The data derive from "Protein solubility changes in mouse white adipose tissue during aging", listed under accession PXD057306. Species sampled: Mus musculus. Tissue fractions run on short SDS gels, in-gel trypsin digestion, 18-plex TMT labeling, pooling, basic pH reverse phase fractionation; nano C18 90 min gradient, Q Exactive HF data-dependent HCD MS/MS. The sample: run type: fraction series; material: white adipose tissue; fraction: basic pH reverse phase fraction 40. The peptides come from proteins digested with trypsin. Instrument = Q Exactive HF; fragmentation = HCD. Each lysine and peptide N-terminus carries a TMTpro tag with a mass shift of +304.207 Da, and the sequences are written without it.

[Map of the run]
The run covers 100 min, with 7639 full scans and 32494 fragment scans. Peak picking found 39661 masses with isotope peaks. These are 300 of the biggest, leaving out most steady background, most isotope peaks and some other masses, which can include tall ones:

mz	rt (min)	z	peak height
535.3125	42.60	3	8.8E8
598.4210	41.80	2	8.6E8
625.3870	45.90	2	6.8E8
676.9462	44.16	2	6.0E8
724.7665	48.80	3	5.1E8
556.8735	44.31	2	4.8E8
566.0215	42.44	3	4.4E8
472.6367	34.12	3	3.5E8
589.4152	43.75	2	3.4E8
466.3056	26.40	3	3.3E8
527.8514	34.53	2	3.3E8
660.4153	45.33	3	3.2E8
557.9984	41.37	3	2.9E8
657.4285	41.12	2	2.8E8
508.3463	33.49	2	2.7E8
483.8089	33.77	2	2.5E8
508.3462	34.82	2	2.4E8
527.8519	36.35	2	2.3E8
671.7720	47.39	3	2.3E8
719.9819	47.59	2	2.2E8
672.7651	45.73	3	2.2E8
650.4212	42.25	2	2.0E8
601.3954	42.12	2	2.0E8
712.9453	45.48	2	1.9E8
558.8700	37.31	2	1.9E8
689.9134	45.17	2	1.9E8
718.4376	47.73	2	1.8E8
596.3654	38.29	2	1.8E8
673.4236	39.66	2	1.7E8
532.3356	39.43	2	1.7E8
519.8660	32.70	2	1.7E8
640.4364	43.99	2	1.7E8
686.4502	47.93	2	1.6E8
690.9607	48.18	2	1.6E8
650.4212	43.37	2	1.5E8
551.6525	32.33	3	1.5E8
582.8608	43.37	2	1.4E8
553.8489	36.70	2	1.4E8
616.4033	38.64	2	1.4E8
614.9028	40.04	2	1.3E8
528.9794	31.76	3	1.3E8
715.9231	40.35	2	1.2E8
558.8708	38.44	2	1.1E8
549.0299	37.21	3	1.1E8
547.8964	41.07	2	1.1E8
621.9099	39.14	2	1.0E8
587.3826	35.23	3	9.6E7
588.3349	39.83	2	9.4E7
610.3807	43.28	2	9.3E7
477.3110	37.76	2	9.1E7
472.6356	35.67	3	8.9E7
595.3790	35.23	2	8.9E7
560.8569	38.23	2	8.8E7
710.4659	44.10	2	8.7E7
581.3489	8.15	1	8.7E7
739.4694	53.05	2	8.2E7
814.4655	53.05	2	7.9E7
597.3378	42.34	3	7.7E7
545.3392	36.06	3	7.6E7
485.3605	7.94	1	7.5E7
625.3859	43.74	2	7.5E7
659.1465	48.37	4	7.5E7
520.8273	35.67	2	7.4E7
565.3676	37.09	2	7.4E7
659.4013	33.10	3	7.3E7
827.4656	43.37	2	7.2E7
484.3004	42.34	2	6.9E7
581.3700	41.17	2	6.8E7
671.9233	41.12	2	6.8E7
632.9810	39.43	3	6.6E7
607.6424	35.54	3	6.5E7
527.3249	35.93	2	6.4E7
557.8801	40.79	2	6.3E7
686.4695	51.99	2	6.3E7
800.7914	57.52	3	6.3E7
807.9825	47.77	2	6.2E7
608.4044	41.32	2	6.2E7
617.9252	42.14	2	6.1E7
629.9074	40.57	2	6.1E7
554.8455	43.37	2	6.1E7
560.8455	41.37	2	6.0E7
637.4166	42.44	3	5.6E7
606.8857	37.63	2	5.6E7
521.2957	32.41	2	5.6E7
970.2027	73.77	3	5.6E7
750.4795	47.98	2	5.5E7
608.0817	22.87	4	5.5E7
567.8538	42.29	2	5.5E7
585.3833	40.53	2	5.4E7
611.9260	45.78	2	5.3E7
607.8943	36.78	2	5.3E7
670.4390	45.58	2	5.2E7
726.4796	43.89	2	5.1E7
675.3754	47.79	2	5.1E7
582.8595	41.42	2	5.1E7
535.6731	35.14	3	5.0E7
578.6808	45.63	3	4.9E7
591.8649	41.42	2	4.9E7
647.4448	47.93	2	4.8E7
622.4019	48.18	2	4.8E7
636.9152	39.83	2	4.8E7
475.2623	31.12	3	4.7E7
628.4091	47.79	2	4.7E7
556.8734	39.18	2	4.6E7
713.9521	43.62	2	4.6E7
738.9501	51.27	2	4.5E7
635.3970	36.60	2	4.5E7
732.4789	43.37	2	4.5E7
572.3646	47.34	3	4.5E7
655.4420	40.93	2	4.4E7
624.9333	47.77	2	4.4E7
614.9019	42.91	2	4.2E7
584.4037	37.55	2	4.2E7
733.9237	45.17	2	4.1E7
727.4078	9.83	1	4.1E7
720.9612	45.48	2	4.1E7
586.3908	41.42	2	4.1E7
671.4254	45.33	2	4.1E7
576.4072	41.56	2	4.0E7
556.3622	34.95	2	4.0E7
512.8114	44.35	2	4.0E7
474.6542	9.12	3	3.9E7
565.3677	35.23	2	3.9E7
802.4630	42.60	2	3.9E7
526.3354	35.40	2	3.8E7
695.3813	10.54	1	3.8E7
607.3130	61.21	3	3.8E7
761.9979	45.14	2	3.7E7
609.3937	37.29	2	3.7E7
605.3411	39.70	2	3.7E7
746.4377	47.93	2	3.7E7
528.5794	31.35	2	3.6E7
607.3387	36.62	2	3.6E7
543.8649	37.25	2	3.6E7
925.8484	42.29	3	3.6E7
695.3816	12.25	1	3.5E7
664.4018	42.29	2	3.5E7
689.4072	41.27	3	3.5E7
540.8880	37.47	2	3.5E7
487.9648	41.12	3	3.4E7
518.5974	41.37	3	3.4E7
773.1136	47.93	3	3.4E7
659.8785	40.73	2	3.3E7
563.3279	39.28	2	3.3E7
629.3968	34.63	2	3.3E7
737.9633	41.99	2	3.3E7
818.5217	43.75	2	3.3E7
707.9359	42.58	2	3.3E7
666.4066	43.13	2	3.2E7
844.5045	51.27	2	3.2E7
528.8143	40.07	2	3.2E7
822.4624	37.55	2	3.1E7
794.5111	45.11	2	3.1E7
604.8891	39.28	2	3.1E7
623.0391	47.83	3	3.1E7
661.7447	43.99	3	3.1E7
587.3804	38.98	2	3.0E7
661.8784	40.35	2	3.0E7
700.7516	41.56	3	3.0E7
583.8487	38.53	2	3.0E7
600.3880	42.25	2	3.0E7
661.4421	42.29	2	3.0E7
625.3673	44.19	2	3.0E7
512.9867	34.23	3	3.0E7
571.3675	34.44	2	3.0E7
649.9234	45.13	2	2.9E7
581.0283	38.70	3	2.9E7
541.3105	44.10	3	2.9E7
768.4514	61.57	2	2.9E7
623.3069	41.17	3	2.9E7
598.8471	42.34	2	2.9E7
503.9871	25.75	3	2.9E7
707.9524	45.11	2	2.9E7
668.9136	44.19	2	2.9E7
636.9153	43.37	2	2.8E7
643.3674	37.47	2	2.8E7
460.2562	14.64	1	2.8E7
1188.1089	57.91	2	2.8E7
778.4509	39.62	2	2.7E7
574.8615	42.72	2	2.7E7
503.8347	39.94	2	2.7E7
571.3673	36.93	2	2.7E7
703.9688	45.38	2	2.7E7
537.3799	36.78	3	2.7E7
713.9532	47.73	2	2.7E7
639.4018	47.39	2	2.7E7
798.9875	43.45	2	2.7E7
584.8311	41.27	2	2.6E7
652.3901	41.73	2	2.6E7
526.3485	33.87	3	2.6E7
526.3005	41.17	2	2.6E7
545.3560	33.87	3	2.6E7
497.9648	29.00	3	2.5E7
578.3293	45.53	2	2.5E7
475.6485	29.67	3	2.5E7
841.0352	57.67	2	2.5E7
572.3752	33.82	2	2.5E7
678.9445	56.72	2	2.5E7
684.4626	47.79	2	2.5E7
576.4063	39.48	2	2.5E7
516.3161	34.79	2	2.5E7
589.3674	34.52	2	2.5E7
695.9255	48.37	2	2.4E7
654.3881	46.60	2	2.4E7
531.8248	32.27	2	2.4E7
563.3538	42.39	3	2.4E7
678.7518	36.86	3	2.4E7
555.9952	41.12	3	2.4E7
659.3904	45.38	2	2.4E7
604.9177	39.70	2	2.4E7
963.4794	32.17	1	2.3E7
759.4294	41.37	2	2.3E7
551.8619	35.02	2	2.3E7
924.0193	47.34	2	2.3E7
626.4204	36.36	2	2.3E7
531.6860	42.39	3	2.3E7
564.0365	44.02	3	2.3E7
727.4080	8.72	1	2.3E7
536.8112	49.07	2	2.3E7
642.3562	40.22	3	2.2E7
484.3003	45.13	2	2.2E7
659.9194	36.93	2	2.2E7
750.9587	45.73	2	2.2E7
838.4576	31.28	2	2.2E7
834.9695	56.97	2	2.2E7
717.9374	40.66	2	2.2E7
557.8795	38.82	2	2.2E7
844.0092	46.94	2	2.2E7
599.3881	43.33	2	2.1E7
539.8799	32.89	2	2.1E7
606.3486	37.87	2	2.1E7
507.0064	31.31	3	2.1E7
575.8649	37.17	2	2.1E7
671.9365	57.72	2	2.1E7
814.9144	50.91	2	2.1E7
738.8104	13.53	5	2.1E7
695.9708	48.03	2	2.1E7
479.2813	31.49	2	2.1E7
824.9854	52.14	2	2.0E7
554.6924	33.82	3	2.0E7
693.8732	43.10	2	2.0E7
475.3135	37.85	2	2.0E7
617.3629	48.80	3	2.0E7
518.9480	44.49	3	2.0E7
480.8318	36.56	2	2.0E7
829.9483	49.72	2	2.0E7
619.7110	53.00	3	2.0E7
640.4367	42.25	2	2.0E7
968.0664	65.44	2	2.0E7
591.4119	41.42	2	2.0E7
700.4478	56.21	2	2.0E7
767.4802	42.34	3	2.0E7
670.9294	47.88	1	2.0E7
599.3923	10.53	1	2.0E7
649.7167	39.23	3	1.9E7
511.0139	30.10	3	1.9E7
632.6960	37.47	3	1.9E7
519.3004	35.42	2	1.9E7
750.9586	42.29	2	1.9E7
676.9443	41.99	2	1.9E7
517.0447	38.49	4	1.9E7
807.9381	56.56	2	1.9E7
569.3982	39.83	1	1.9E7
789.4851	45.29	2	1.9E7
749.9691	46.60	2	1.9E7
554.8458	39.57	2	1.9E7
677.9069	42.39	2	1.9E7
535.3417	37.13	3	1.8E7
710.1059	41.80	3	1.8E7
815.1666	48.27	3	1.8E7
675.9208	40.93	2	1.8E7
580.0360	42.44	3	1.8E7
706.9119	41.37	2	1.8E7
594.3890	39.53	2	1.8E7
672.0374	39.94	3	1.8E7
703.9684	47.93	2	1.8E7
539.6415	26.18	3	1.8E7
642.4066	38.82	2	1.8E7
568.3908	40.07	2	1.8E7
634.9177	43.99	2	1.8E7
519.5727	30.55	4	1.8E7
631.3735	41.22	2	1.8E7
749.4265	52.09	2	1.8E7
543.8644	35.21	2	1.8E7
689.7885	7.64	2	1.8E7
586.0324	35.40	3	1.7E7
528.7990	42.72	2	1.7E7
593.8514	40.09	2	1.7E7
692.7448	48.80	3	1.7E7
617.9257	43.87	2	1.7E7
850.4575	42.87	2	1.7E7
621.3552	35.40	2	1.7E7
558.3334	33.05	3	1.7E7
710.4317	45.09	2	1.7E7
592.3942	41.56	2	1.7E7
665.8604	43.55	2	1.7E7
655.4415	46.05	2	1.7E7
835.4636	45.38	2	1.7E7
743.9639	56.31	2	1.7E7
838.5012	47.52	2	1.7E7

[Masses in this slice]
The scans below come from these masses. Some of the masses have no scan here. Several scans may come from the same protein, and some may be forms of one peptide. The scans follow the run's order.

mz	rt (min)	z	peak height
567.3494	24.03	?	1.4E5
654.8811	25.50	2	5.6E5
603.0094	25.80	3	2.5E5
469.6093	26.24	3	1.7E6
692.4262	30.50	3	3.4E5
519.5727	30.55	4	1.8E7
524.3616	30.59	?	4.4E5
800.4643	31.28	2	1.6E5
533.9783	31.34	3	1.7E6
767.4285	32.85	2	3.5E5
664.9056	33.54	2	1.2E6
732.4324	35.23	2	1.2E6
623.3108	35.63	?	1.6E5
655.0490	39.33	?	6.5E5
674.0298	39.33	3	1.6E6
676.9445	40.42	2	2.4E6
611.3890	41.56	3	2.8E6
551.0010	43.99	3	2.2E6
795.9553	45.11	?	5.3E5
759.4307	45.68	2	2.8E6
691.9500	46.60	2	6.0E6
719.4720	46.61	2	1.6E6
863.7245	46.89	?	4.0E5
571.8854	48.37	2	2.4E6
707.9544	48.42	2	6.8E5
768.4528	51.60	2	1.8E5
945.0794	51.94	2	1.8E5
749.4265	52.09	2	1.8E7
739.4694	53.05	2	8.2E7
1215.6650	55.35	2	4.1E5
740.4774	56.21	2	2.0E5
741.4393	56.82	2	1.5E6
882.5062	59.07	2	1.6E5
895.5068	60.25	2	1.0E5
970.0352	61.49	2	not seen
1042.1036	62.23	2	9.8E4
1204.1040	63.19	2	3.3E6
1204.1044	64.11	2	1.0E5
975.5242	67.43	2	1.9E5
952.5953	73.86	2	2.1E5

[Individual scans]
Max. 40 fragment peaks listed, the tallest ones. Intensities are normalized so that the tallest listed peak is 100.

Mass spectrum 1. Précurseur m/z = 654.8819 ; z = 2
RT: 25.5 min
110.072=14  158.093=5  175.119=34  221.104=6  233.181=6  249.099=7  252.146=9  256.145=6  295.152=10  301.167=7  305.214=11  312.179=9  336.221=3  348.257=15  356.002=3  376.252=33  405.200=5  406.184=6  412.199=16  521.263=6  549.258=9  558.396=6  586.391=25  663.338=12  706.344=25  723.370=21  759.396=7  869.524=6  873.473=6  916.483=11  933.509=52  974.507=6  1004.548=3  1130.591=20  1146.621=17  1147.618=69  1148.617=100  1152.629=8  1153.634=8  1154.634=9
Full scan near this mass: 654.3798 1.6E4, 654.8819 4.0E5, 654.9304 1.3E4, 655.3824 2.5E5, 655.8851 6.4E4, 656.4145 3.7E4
Fragment matches:
175.119,y1
312.179,y2
723.370,y5
933.509,y7
376.252,b1
586.391,b3
869.524,b5
158.093,y1-NH3
295.152,y2-NH3
706.344,y5-NH3
916.483,y7-NH3
348.257,a1
558.396,a3
412.199,int PWQ
549.258,int PWQH
759.396,int PLPWQH
110.072,H immonium
305.214,whole tag
Peptide: APLPWQHR
Confidence: 99%
Other contenders: nothing close

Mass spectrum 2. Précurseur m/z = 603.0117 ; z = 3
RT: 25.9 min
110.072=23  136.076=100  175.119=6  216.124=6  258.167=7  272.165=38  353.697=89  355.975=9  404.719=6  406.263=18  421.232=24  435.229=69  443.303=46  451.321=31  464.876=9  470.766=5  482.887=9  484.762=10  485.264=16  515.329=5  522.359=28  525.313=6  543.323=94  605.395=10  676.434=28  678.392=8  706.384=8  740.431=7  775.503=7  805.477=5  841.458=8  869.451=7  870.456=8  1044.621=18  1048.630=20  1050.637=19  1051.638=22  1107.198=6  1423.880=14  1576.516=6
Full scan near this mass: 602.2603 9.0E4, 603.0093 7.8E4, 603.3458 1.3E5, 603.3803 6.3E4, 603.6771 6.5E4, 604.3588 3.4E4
Fragment matches:
451.321,y1
522.359,y2
740.431,y4
406.263,b1
543.323,b2
272.165,b2^2
706.384,b3
353.697,b3^2
869.451,b4
435.229,b4^2
484.762,b5^2
605.395,y3-CH4SO
676.434,y4-CH4SO
775.503,y5-CH4SO
525.313,b2-H2O
515.329,a2
678.392,a3
841.458,a4
110.072,H immonium
136.076,Y immonium
Peptide: THYYVVAM[Oxidation]AK
Confidence: 99%
Other contenders: nothing close

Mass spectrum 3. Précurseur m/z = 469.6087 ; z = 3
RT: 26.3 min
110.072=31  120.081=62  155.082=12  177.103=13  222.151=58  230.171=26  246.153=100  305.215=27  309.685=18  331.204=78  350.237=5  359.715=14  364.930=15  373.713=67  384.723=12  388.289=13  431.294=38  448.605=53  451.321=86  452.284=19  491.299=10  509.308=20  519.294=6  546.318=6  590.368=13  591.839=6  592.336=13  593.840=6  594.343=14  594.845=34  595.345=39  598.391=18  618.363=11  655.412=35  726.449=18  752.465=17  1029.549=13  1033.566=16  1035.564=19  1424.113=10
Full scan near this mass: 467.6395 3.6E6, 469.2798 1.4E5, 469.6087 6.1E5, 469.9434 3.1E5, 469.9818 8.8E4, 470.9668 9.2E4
Fragment matches:
618.363,y5
309.685,y5^2
373.713,y7^2
590.368,b2
331.204,b3^2
359.715,b4^2
305.215,whole tag
Peptide: ERAGATVSRR
Confidence: 55%
Other contenders: nothing close

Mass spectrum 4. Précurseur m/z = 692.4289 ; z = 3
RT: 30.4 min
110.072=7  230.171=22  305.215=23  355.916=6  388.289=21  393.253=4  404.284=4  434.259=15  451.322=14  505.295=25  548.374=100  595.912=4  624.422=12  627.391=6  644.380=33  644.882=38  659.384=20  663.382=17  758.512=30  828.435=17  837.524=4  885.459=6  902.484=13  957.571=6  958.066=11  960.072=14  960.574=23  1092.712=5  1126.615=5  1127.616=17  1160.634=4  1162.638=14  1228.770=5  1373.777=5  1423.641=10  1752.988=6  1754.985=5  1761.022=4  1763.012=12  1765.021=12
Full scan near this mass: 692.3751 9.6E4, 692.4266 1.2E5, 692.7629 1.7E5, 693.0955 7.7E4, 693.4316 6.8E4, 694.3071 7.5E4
Fragment matches:
451.322,y1
548.374,y2
758.512,y4
595.912,y5^2
624.422,y6^2
434.259,b1
505.295,b2
828.435,b4
885.459,b5
659.384,b6^2
663.382,a3
627.391,int HGK
110.072,H immonium
305.215,whole tag
Peptide: EAWHGKPLPK
Confidence: 99%
Other contenders: nothing close

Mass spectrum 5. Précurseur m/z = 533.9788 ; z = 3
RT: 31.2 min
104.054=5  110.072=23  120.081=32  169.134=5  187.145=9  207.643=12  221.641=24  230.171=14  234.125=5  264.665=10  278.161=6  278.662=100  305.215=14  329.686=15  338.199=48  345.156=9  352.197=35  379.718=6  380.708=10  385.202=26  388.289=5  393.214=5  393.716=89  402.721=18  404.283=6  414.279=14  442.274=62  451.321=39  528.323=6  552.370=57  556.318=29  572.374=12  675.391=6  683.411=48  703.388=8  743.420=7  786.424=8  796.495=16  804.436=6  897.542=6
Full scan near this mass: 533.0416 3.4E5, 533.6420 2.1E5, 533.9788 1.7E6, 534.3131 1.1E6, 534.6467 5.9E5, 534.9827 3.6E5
Fragment matches:
451.321,y1
552.370,y2
683.411,y3
796.495,y4
897.542,y5
442.274,b1
221.641,b1^2
556.318,b2
278.662,b2^2
703.388,b3
352.197,b3^2
804.436,b4
402.721,b4^2
786.424,b4-H2O
393.716,b4-H2O^2
414.279,a1
528.323,a2
675.391,a3
104.054,M immonium
110.072,H immonium
120.081,F immonium
305.215,whole tag
Peptide: HNFTIMTK
Confidence: 99%
Other contenders: nothing close

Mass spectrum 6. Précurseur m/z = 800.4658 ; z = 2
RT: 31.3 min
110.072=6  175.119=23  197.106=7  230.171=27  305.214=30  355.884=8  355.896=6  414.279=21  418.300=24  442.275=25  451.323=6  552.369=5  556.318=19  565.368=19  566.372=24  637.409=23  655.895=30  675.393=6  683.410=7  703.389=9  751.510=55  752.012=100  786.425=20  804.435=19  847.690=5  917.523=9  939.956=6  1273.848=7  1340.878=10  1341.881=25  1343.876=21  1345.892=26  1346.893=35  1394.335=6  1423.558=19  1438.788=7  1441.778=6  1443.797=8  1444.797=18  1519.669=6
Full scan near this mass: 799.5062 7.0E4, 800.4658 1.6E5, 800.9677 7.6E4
Same neutral mass as scan 5, at another charge and at about the same time. Recurring here: scan 5's b1, b2, b3, b4, y1, y2 and y3.
Fragment matches:
451.323,y1
552.369,y2
683.410,y3
442.275,b1
556.318,b2
703.389,b3
804.435,b4
917.523,b5
786.425,b4-H2O
414.279,a1
675.393,a3
110.072,H immonium
305.214,whole tag
Peptide: HNFTIMTK
Confidence: 99%
Other contenders: nothing close

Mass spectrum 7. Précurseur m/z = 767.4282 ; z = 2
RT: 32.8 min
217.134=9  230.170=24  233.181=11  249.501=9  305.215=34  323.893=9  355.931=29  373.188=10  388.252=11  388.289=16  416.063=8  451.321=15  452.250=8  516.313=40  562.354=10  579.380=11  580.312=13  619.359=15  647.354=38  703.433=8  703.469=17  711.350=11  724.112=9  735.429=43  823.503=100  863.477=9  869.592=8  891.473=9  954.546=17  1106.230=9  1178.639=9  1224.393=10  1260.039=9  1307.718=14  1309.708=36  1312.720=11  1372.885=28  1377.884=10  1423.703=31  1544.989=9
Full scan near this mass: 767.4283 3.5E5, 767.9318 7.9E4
Fragment matches:
451.321,y1
579.380,y2
823.503,y4
954.546,y5
452.250,b1
580.312,b2
711.350,b3
562.354,y2-NH3
516.313,b2-CH4SO
647.354,b3-CH4SO
891.473,b5-CH4SO
735.429,precursor-CH4SO^2
373.188,int PFQ
305.215,whole tag
Peptide: M[Oxidation]QMPFQK
Confidence: 99%
Other contenders: nothing close

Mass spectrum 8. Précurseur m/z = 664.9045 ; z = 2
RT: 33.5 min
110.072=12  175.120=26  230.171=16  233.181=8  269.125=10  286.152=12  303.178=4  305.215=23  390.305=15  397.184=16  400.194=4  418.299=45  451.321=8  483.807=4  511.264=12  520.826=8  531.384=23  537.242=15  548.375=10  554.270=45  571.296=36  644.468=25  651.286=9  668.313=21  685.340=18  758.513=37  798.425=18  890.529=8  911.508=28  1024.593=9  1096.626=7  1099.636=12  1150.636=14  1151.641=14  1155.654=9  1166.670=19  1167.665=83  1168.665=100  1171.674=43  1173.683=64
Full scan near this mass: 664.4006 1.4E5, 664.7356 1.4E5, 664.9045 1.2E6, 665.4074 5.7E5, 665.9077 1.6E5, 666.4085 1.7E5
Fragment matches:
175.120,y1
303.178,y2
571.296,y5
286.152,y5^2
685.340,y6
798.425,y7
911.508,y8
418.299,b1
531.384,b2
644.468,b3
758.513,b4
400.194,y3-NH3
554.270,y5-NH3
668.313,y6-NH3
390.305,a1
269.125,int NPG
397.184,int PGNQ
305.215,whole tag
Peptide: LLLNPGNQR
Confidence: 99%
Other contenders: nothing close

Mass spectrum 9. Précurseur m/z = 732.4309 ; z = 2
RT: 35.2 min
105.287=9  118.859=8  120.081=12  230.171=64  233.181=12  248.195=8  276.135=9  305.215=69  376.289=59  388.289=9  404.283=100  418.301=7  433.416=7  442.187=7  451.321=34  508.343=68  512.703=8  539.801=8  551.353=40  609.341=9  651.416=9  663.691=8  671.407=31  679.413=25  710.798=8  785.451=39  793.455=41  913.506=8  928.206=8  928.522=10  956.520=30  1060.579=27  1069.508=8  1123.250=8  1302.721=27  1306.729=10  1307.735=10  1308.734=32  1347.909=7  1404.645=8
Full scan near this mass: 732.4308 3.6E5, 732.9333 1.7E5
Fragment matches:
451.321,y1
508.343,y2
671.407,y3
785.451,y4
913.506,y5
1060.579,y6
404.283,b1
551.353,b2
679.413,b3
793.455,b4
956.520,b5
376.289,a1
651.416,a3
928.522,a5
276.135,int FQ
120.081,F immonium
305.215,whole tag
Peptide: VFQNYGK
Confidence: 99%
Other contenders: nothing close

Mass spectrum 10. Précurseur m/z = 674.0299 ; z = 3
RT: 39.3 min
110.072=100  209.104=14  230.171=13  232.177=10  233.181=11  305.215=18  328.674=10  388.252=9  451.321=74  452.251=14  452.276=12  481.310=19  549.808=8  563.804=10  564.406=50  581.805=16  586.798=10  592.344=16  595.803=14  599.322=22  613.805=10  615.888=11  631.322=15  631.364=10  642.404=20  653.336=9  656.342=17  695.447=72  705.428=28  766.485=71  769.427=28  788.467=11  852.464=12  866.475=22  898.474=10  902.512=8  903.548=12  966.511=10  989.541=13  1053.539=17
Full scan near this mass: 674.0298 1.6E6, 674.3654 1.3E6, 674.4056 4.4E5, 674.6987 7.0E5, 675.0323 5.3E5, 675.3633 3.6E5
Fragment matches:
451.321,y1
564.406,y2
695.447,y3
766.485,y4
903.548,y5
452.276,y5^2
452.251,b1
599.322,b2
656.342,b3
769.427,b4
592.344,b3-CH4SO
705.428,b4-CH4SO
852.464,b5-CH4SO
966.511,b6-CH4SO
1053.539,b7-CH4SO
209.104,int HA
110.072,H immonium
305.215,whole tag
Peptide: M[Oxidation]FGLM[Oxidation]NSHAMLK
Confidence: 99%
Other contenders: nothing close

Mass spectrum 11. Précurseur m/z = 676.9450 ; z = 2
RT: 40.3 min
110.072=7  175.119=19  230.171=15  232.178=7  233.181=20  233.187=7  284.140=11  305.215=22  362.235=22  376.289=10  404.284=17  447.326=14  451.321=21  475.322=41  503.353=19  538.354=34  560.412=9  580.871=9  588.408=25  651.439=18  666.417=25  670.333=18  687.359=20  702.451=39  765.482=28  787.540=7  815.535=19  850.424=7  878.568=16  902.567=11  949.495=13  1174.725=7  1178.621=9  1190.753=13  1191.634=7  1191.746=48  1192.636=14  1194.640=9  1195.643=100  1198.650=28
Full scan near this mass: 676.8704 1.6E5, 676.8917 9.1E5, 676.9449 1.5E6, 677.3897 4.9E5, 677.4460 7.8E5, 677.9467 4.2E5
Fragment matches:
451.321,y1
538.354,y2
651.439,y3
765.482,y4
878.568,y5
362.235,b1
475.322,b2
588.408,b3
702.451,b4
815.535,b5
902.567,b6
447.326,a2
560.412,a3
787.540,a5
305.215,whole tag
Peptide: GLINLSK
Confidence: 99%
Other contenders: nothing close

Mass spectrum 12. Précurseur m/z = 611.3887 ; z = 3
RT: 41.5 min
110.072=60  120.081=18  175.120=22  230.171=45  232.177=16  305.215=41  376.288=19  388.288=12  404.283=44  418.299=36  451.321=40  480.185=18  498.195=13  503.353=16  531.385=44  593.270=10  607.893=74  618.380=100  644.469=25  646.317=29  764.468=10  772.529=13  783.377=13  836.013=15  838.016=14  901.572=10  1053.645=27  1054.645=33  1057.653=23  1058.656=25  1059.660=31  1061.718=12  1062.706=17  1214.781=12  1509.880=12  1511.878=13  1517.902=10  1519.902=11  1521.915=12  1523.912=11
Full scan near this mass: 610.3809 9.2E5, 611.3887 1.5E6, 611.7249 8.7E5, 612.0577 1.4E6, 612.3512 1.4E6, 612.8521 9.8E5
Fragment matches:
451.321,y1
1214.781,y5
607.893,y5^2
404.283,b1
503.353,b2
618.380,b3
376.288,a1
764.468,int PFSK
120.081,F immonium
305.215,whole tag
Peptide: VVDPFSKK
Confidence: 95%
Other contenders: nothing close

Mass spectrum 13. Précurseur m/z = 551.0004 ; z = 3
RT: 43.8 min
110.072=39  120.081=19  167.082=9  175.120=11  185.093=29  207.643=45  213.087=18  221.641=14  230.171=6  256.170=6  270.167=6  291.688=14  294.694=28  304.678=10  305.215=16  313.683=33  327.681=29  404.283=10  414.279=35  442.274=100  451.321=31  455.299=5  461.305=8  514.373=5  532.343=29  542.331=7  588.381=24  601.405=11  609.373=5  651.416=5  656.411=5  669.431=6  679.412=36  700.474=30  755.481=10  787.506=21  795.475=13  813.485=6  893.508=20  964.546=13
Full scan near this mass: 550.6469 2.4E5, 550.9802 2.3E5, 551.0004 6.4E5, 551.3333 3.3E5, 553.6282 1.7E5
Fragment matches:
451.321,y1
588.381,y2
294.694,y2^2
404.283,b1
461.305,b2
532.343,b3
679.412,b4
893.508,b6
964.546,b7
651.416,a4
110.072,H immonium
120.081,F immonium
305.215,whole tag
Peptide: VGAFVDAVHK
Confidence: 99%
Other contenders: nothing close

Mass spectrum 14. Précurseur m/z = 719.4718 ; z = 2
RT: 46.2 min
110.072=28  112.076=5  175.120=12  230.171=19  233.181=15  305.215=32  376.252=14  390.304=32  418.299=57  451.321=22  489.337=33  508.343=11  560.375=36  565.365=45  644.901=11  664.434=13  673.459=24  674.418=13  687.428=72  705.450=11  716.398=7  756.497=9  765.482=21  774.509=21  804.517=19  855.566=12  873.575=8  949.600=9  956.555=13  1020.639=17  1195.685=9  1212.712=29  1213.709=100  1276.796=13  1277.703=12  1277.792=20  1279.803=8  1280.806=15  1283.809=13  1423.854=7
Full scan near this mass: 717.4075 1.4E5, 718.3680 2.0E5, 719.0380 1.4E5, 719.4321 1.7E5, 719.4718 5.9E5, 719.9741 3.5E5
Fragment matches:
451.321,y1
508.343,y2
565.365,y3
664.434,y4
765.482,y5
949.600,y7
1020.639,y8
418.299,b1
489.337,b2
560.375,b3
673.459,b4
774.509,b5
873.575,b6
756.497,b5-H2O
855.566,b6-H2O
390.304,a1
305.215,whole tag
Peptide: IAALTVGGK
Confidence: 99%
Other contenders: nothing close

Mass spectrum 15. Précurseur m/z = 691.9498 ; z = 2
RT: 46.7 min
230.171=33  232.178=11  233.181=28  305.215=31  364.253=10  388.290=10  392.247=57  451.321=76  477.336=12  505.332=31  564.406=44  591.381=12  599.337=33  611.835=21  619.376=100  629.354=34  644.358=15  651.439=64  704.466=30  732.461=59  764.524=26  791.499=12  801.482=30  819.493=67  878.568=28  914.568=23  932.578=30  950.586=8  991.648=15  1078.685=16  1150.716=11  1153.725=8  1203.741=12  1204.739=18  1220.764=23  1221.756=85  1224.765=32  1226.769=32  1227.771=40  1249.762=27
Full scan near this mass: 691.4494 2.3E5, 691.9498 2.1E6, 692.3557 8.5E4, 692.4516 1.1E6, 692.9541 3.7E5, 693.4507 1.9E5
Fragment matches:
451.321,y1
564.406,y2
651.439,y3
764.524,y4
878.568,y5
991.648,y6
392.247,b1
505.332,b2
619.376,b3
732.461,b4
819.493,b5
932.578,b6
801.482,b5-H2O
914.568,b6-H2O
364.253,a1
477.336,a2
591.381,a3
704.466,a4
791.499,a5
305.215,whole tag
Peptide: SLNLSLK
Confidence: 99%
Other contenders: nothing close

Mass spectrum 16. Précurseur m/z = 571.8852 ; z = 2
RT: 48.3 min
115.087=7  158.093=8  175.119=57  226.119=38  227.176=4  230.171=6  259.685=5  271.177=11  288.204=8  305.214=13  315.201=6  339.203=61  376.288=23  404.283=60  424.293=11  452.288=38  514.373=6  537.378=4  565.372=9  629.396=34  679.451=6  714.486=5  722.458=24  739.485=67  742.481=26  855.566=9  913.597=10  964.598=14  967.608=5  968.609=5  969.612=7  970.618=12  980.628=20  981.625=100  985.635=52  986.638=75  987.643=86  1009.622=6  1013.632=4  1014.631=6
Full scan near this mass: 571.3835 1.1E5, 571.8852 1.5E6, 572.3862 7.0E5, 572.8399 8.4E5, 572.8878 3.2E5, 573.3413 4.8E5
Fragment matches:
175.119,y1
288.204,y2
514.373,y4
739.485,y6
404.283,b1
629.396,b3
742.481,b4
855.566,b5
158.093,y1-NH3
271.177,y2-NH3
722.458,y6-NH3
376.288,a1
714.486,a4
339.203,int PQL
452.288,int PQLI
565.372,int PQLIL
305.214,whole tag
Peptide: VPQLILR
Confidence: 99%
Other contenders: nothing close

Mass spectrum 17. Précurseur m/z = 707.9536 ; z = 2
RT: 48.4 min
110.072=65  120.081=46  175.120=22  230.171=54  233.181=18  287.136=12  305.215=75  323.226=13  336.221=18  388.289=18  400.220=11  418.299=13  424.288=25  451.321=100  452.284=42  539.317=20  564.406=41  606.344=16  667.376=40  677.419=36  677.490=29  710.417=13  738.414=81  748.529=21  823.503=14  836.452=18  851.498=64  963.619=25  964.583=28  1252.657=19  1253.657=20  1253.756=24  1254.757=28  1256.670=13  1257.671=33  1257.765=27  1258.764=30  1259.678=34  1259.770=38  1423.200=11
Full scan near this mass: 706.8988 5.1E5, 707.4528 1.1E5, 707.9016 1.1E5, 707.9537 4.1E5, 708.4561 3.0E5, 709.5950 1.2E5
Fragment matches:
451.321,y1
564.406,y2
677.490,y3
748.529,y4
963.619,y6
452.284,b1
539.317,b2
667.376,b3
738.414,b4
851.498,b5
964.583,b6
424.288,a1
710.417,a4
823.503,a5
287.136,int SQA
400.220,int SQAL
120.081,F immonium
305.215,whole tag
Peptide: FSQALLK
Confidence: 99%
Other contenders: nothing close

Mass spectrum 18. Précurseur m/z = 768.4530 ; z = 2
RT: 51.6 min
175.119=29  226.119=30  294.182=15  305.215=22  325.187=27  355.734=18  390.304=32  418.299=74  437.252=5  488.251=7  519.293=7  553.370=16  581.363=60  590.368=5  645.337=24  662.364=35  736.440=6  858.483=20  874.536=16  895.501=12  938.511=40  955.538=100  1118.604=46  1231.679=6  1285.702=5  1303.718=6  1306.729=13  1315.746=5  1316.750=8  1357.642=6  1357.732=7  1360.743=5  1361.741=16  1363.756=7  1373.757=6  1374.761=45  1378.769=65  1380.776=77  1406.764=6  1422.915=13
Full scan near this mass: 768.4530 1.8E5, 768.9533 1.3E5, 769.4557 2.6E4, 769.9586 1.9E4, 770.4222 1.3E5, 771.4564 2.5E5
Fragment matches:
175.119,y1
437.252,y3
662.364,y5
858.483,y7
955.538,y8
1118.604,y9
418.299,b1
581.363,b2
874.536,b5
645.337,y5-NH3
938.511,y8-NH3
390.304,a1
553.370,a2
226.119,int PQ
294.182,int PPV
325.187,int VPQ
488.251,int PQVY
519.293,int PPVPQ
305.215,whole tag
Peptide: LYPPVPQVYR
Confidence: 99%
Other contenders: nothing close

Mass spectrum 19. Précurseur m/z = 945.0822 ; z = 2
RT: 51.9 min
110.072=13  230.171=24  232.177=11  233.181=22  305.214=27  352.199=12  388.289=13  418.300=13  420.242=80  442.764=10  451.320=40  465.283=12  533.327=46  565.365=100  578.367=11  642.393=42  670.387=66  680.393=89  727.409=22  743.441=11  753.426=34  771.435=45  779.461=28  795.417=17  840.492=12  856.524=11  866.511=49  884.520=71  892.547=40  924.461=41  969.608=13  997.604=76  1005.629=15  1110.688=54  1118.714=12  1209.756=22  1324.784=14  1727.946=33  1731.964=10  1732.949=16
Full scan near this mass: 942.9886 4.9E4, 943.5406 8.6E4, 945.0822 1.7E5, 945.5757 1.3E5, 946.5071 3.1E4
Fragment matches:
451.320,y1
565.365,y2
884.520,y4
997.604,y5
1110.688,y6
418.300,b1
779.461,b4
892.547,b5
1005.629,b6
1324.784,b8
866.511,y4-H2O
305.214,whole tag
Peptide: ITM[Oxidation]IILRYNK
Confidence: 75%
Other contenders: nothing close

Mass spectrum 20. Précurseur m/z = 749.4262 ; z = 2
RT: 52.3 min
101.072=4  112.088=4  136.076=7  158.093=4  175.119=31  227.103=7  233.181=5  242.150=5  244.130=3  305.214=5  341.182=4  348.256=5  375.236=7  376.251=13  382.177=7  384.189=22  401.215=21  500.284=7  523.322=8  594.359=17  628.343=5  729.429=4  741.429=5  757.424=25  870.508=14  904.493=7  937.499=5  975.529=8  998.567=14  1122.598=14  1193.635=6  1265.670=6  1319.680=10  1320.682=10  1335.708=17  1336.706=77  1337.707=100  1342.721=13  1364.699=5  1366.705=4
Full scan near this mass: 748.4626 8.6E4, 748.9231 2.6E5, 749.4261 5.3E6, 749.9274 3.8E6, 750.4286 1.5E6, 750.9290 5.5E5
Fragment matches:
175.119,y1
401.215,y3
500.284,y4
628.343,y5
741.429,y6
904.493,y7
975.529,y8
1122.598,y9
376.251,b1
523.322,b2
594.359,b3
757.424,b4
870.508,b5
998.567,b6
158.093,y1-NH3
384.189,y3-NH3
348.256,a1
729.429,a4
227.103,int PE
242.150,int LQ
382.177,int FAY
101.072,Q immonium
112.088,R-NH3 immonium
136.076,Y immonium
305.214,whole tag
Peptide: AFAYLQVPER
Confidence: 99%
Other contenders: nothing close

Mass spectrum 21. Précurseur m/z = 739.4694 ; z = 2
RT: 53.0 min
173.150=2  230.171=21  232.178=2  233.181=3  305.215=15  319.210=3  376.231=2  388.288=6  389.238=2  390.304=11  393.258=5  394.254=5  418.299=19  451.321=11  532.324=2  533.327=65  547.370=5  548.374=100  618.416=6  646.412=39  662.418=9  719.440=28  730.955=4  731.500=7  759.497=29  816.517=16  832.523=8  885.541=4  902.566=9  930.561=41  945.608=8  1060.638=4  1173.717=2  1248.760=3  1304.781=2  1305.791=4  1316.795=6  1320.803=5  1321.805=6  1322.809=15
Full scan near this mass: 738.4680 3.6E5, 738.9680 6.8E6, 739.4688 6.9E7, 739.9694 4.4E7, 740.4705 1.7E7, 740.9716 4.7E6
Fragment matches:
451.321,y1
548.374,y2
662.418,y3
719.440,y4
832.523,y5
945.608,y6
1060.638,y7
418.299,b1
533.327,b2
646.412,b3
759.497,b4
816.517,b5
930.561,b6
390.304,a1
618.416,a3
731.500,a4
902.566,a6
730.955,precursor-NH3^2
305.215,whole tag
Peptide: LDLLGNPK
Confidence: 99%
Other contenders: nothing close

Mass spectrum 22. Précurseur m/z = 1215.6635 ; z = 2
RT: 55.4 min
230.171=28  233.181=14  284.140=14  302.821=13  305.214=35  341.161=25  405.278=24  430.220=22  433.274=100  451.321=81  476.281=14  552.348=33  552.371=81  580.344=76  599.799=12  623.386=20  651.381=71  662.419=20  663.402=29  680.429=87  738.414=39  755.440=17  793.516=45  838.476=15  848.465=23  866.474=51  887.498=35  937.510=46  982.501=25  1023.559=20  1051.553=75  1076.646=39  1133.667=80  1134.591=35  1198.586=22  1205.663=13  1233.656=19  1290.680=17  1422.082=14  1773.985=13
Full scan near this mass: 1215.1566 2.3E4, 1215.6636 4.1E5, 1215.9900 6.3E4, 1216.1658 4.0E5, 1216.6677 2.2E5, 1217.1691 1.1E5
Fragment matches:
451.321,y1
552.371,y2
680.429,y3
793.516,y4
1076.646,y6
1133.667,y7
433.274,b1
580.344,b2
651.381,b3
738.414,b4
866.474,b5
937.510,b6
1051.553,b7
1198.586,b8
662.419,y3-H2O
663.402,y3-NH3
848.465,b5-H2O
1134.591,b8-CH4SO
1233.656,b9-CH4SO
1290.680,b10-CH4SO
405.278,a1
552.348,a2
623.386,a3
838.476,a5
1023.559,a7
284.140,int PW
341.161,int GPW
305.214,whole tag
Peptide: QFASQANM[Oxidation]VGPWIQTK
Confidence: 99%
Other contenders: nothing close

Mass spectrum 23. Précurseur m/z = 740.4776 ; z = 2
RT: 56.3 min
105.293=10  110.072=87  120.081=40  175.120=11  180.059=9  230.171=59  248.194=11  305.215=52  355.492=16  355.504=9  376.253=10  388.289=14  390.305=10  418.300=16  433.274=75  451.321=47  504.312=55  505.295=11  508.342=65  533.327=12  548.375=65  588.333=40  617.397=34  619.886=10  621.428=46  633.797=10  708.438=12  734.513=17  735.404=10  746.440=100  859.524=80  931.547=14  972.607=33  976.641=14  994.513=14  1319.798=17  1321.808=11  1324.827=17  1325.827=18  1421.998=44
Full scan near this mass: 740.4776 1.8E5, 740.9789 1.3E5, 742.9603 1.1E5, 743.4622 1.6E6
Fragment matches:
451.321,y1
508.342,y2
621.428,y3
734.513,y4
976.641,y6
433.274,b1
504.312,b2
617.397,b3
746.440,b4
859.524,b5
972.607,b6
305.215,whole tag
Peptide: QALELLGK
Confidence: 99%
Other contenders: nothing close

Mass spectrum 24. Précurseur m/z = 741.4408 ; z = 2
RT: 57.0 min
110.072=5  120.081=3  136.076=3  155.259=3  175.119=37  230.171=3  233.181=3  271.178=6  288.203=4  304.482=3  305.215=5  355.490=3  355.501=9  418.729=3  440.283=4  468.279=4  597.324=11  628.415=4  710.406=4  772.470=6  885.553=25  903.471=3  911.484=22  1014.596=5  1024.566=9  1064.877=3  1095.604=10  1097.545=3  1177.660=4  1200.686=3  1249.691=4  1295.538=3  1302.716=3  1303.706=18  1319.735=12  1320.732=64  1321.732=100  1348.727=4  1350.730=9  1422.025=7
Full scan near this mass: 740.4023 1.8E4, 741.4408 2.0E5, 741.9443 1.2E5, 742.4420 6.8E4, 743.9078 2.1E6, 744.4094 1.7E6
Fragment matches:
175.119,y1
288.203,y2
628.415,y6
772.470,y8
885.553,y9
1014.596,y10
468.279,b1
597.324,b2
710.406,b3
911.484,b6
1024.566,b7
1095.604,b8
271.178,y2-NH3
440.283,a1
136.076,Y immonium
305.215,whole tag
Peptide: YELGSGLAVLR
Confidence: 99%
Other contenders: nothing close

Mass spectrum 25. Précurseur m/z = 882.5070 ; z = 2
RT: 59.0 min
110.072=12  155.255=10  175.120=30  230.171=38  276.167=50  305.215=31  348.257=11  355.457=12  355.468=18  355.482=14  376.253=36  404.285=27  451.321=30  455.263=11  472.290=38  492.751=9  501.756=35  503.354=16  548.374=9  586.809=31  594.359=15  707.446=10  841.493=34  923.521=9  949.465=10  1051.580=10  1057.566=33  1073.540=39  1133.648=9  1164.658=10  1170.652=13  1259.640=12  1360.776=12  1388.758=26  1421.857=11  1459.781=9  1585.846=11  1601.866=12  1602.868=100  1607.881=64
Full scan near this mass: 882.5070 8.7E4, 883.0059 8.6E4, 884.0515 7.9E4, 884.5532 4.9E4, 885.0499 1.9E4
Fragment matches:
175.120,y1
472.290,y4
841.493,y7
1057.566,y9
1170.652,y10
1388.758,y12
376.253,b1
594.359,b3
707.446,b4
923.521,b6
1051.580,b7
1164.658,b8
455.263,y4-NH3
348.257,a1
305.215,whole tag
Peptide: AAFLSEQLQPLSR
Confidence: 99%
Other contenders: nothing close

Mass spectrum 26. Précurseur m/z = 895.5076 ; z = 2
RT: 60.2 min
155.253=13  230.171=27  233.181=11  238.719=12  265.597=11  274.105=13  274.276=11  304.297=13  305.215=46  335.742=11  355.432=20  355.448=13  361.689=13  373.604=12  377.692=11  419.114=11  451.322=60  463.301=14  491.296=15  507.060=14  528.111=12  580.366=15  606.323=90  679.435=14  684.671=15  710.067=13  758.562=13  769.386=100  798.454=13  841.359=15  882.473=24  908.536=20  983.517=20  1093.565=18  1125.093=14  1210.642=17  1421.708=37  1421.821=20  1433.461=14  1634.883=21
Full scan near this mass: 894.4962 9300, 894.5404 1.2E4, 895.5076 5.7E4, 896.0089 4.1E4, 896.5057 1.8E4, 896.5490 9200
Fragment matches:
451.322,y1
580.366,y2
679.435,y3
908.536,y5
491.296,b1
606.323,b2
769.386,b3
882.473,b4
983.517,b5
1210.642,b7
1093.565,b6-H2O
463.301,a1
305.215,whole tag
Peptide: WDYLTQVEK
Confidence: 99%
Other contenders: nothing close

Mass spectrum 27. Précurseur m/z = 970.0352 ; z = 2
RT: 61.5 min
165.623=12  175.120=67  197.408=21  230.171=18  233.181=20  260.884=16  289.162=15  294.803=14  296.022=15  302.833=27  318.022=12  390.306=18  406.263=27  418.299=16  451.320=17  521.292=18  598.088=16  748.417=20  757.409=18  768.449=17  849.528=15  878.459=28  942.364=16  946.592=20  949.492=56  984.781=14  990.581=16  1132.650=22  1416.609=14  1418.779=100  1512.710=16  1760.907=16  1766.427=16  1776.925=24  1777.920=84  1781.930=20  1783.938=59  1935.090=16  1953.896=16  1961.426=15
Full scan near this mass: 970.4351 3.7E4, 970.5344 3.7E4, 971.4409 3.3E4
Fragment matches:
175.120,y1
289.162,y2
990.581,y8
1132.650,y10
1418.779,y13
406.263,b1
521.292,b2
878.459,b6
949.492,b7
Peptide: TDANTAALQAILYNR
Confidence: 99%
Other contenders: nothing close

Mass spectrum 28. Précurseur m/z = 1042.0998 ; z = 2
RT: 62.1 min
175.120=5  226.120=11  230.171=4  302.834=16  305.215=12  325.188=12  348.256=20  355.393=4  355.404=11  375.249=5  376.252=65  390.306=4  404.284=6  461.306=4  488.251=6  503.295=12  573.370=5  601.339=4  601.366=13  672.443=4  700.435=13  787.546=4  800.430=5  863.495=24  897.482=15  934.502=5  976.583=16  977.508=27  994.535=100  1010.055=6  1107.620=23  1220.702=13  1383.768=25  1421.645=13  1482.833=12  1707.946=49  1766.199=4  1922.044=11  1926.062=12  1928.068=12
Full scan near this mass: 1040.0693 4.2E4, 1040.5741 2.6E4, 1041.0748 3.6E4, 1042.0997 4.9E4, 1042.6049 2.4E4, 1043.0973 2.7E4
Fragment matches:
175.120,y1
503.295,y4
800.430,y7
897.482,y8
994.535,y9
1107.620,y10
1220.702,y11
1383.768,y12
1482.833,y13
1707.946,y15
376.252,b1
601.366,b3
700.435,b4
863.495,b5
976.583,b6
977.508,y9-NH3
348.256,a1
573.370,a3
672.443,a4
226.120,int PQ
325.188,int PQV
488.251,int PQVY
601.339,int PQVYI
305.215,whole tag
Peptide: APQVYILPPPAEQLSR
Confidence: 99%
Other contenders: nothing close

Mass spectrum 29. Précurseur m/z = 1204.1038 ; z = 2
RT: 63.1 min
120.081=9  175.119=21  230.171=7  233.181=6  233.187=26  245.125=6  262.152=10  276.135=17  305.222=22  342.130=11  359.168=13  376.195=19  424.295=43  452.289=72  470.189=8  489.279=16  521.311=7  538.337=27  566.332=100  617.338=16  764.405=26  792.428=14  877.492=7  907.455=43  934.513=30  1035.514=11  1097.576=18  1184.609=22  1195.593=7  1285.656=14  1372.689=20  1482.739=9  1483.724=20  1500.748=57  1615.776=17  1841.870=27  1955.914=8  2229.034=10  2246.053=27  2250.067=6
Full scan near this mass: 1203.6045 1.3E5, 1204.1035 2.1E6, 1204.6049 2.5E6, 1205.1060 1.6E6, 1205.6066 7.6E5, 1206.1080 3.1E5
Fragment matches:
175.119,y1
262.152,y2
376.195,y3
489.279,y4
617.338,y5
764.405,y6
877.492,y7
934.513,y8
1097.576,y9
1184.609,y10
1285.656,y11
1372.689,y12
1500.748,y13
1615.776,y14
1841.870,y16
1955.914,y17
566.332,b2
792.428,b4
907.455,b5
1035.514,b6
245.125,y2-NH3
359.168,y3-NH3
1482.739,y13-H2O
1483.724,y13-NH3
538.337,a2
1195.593,precursor-NH3^2
276.135,int FQ
342.130,int PED
470.189,int PEDQ
120.081,F immonium
Peptide: FNPEDQSTSYGIFQINSR
Confidence: 99%
Other contenders: nothing close

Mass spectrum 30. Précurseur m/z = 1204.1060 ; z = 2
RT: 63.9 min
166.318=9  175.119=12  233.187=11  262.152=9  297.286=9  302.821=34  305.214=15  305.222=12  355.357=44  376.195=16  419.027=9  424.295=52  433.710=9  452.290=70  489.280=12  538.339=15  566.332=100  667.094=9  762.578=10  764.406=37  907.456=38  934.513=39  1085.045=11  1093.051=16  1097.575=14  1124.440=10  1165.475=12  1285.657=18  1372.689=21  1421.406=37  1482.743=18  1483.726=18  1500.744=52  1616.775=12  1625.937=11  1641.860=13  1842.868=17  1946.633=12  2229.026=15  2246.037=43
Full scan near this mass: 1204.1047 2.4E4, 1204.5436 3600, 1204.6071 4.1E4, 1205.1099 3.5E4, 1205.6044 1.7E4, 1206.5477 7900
The same precursor as scan 29. The peaks in common include that scan's y3, y4, y6, y8, y9, y11, y12 and y13.
Fragment matches:
175.119,y1
262.152,y2
376.195,y3
489.280,y4
764.406,y6
934.513,y8
1097.575,y9
1285.657,y11
1372.689,y12
1500.744,y13
566.332,b2
907.456,b5
1482.743,y13-H2O
1483.726,y13-NH3
305.214,whole tag
Peptide: FNPEDQSTSYGIFQINSR
Confidence: 99%
Other contenders: nothing close

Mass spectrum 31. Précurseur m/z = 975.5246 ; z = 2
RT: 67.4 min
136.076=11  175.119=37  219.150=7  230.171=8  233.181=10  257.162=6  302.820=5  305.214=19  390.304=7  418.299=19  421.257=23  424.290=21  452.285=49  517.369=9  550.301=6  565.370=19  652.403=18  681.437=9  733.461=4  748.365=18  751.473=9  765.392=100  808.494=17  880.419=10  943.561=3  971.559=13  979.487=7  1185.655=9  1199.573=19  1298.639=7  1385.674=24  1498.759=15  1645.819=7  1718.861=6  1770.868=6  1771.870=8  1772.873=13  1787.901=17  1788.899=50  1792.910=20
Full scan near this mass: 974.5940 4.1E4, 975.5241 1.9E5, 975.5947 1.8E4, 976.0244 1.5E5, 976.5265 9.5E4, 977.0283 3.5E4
Fragment matches:
175.119,y1
421.257,y3
550.301,y4
765.392,y6
880.419,y7
979.487,y8
1199.573,y10
1298.639,y11
1385.674,y12
1498.759,y13
452.285,b1
565.370,b2
652.403,b3
751.473,b4
808.494,b5
971.559,b6
1185.655,b8
257.162,y2-NH3
748.365,y6-NH3
733.461,b4-H2O
424.290,a1
943.561,a6
136.076,Y immonium
305.214,whole tag
Peptide: FISVGYVDNTEFVR
Confidence: 99%
Other contenders: nothing close

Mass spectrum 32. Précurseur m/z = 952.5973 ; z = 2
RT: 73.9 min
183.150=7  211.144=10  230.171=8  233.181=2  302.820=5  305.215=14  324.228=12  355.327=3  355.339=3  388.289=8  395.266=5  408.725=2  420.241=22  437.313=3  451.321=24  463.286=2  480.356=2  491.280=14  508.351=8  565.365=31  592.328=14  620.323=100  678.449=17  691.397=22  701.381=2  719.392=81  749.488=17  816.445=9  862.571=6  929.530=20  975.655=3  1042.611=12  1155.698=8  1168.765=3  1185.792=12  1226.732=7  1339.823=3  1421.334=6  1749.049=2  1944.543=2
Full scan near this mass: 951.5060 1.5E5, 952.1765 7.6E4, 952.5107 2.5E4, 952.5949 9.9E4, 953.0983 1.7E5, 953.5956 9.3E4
Fragment matches:
451.321,y1
565.365,y2
678.449,y3
749.488,y4
862.571,y5
975.655,y6
1185.792,y8
420.241,b1
491.280,b2
620.323,b3
719.392,b4
816.445,b5
929.530,b6
1042.611,b7
1155.698,b8
1226.732,b9
1339.823,b10
1168.765,y8-NH3
701.381,b4-H2O
463.286,a2
592.328,a3
691.397,a4
183.150,int PI-CO
211.144,int PI
324.228,int PII
437.313,int PIIL
508.351,int PIILA
305.215,whole tag
Peptide: DAEVPIILAINK
Confidence: 99%
Other contenders: nothing close

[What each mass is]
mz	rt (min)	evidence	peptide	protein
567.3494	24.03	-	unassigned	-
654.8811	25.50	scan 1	APLPWQHR	Hspg2
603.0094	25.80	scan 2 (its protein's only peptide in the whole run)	THYYVVAM[Oxidation]AK	Inhca (rests on one peptide)
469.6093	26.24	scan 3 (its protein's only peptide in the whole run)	ERAGATVSRR (uncertain)	Gramd4, if the peptide is right (rests on one peptide)
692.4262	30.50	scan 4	EAWHGKPLPK	Tkt
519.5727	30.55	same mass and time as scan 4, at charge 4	EAWHGKPLPK	Tkt
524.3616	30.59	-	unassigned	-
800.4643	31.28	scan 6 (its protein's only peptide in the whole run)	HNFTIMTK	Cab39l (or a close relative) (rests on one peptide)
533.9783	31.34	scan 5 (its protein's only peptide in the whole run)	HNFTIMTK	Cab39l (or a close relative) (rests on one peptide)
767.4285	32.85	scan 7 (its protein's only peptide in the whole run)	M[Oxidation]QMPFQK	Lgals9 (rests on one peptide)
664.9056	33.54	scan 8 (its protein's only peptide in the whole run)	LLLNPGNQR	Yes1 (rests on one peptide)
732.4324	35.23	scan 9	VFQNYGK	Anxa1
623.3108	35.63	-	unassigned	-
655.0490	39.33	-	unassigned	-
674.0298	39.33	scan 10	M[Oxidation]FGLM[Oxidation]NSHAMLK	Hspg2
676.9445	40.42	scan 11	GLINLSK	Dcn
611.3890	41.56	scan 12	VVDPFSKK	Rps3a
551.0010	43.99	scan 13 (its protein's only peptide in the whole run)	VGAFVDAVHK	Urod (rests on one peptide)
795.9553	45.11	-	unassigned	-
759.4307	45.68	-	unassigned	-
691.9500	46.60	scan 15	SLNLSLK	Mtnd5
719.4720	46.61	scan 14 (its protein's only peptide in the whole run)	IAALTVGGK	Mrpl3 (rests on one peptide)
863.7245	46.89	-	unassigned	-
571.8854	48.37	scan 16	VPQLILR	Cyp4b1
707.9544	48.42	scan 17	FSQALLK	Pik3c3
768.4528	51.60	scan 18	LYPPVPQVYR	Cyp4b1
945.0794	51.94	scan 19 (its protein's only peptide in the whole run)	ITM[Oxidation]IILRYNK (uncertain)	Ecm2, if the peptide is right (rests on one peptide)
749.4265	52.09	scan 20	AFAYLQVPER	Hspg2
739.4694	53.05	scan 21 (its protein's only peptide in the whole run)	LDLLGNPK	Ces1d (rests on one peptide)
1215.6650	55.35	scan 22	QFASQANM[Oxidation]VGPWIQTK	Actn4
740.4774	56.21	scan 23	QALELLGK	Pik3c3
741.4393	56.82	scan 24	YELGSGLAVLR	Hspg2
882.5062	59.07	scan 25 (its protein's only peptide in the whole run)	AAFLSEQLQPLSR	Itga3 (rests on one peptide)
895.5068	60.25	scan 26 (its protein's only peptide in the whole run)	WDYLTQVEK	Cacybp (rests on one peptide)
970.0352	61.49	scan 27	TDANTAALQAILYNR	Mtnd5
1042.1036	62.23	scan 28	APQVYILPPPAEQLSR	Ighg
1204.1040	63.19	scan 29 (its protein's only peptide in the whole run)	FNPEDQSTSYGIFQINSR	Lyz3 (rests on one peptide)
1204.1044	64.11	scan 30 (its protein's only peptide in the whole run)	FNPEDQSTSYGIFQINSR	Lyz3 (rests on one peptide)
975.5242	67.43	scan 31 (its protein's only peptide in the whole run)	FISVGYVDNTEFVR	H2-Q4 (rests on one peptide)
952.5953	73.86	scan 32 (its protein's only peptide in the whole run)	DAEVPIILAINK	Mtif2 (rests on one peptide)

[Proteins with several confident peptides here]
- Scans 1, 10, 20 and 24: 4 peptides of Basement membrane-specific heparan sulfate proteoglycan core protein (Hspg2, E9PZ16). These scans cover residues 3156-3167, 3246-3253, 3648-3657 and 3986-3996 of its 4383 residues.
- Scans 15 and 27: 2 peptides of NADH-ubiquinone oxidoreductase chain 5 (Mtnd5, P03921). These scans cover residues 162-176 and 541-547 of its 607 residues.
- Scans 16 and 18: 2 peptides of Cytochrome P450 4B1 (Cyp4b1, Q64462). These scans cover residues 376-385 and 487-493 of its 511 residues.
- Scans 17 and 23: 2 peptides of Phosphatidylinositol 3-kinase catalytic subunit type 3 (Pik3c3, Q6PF93). These scans cover residues 347-354 and 524-530 of its 887 residues.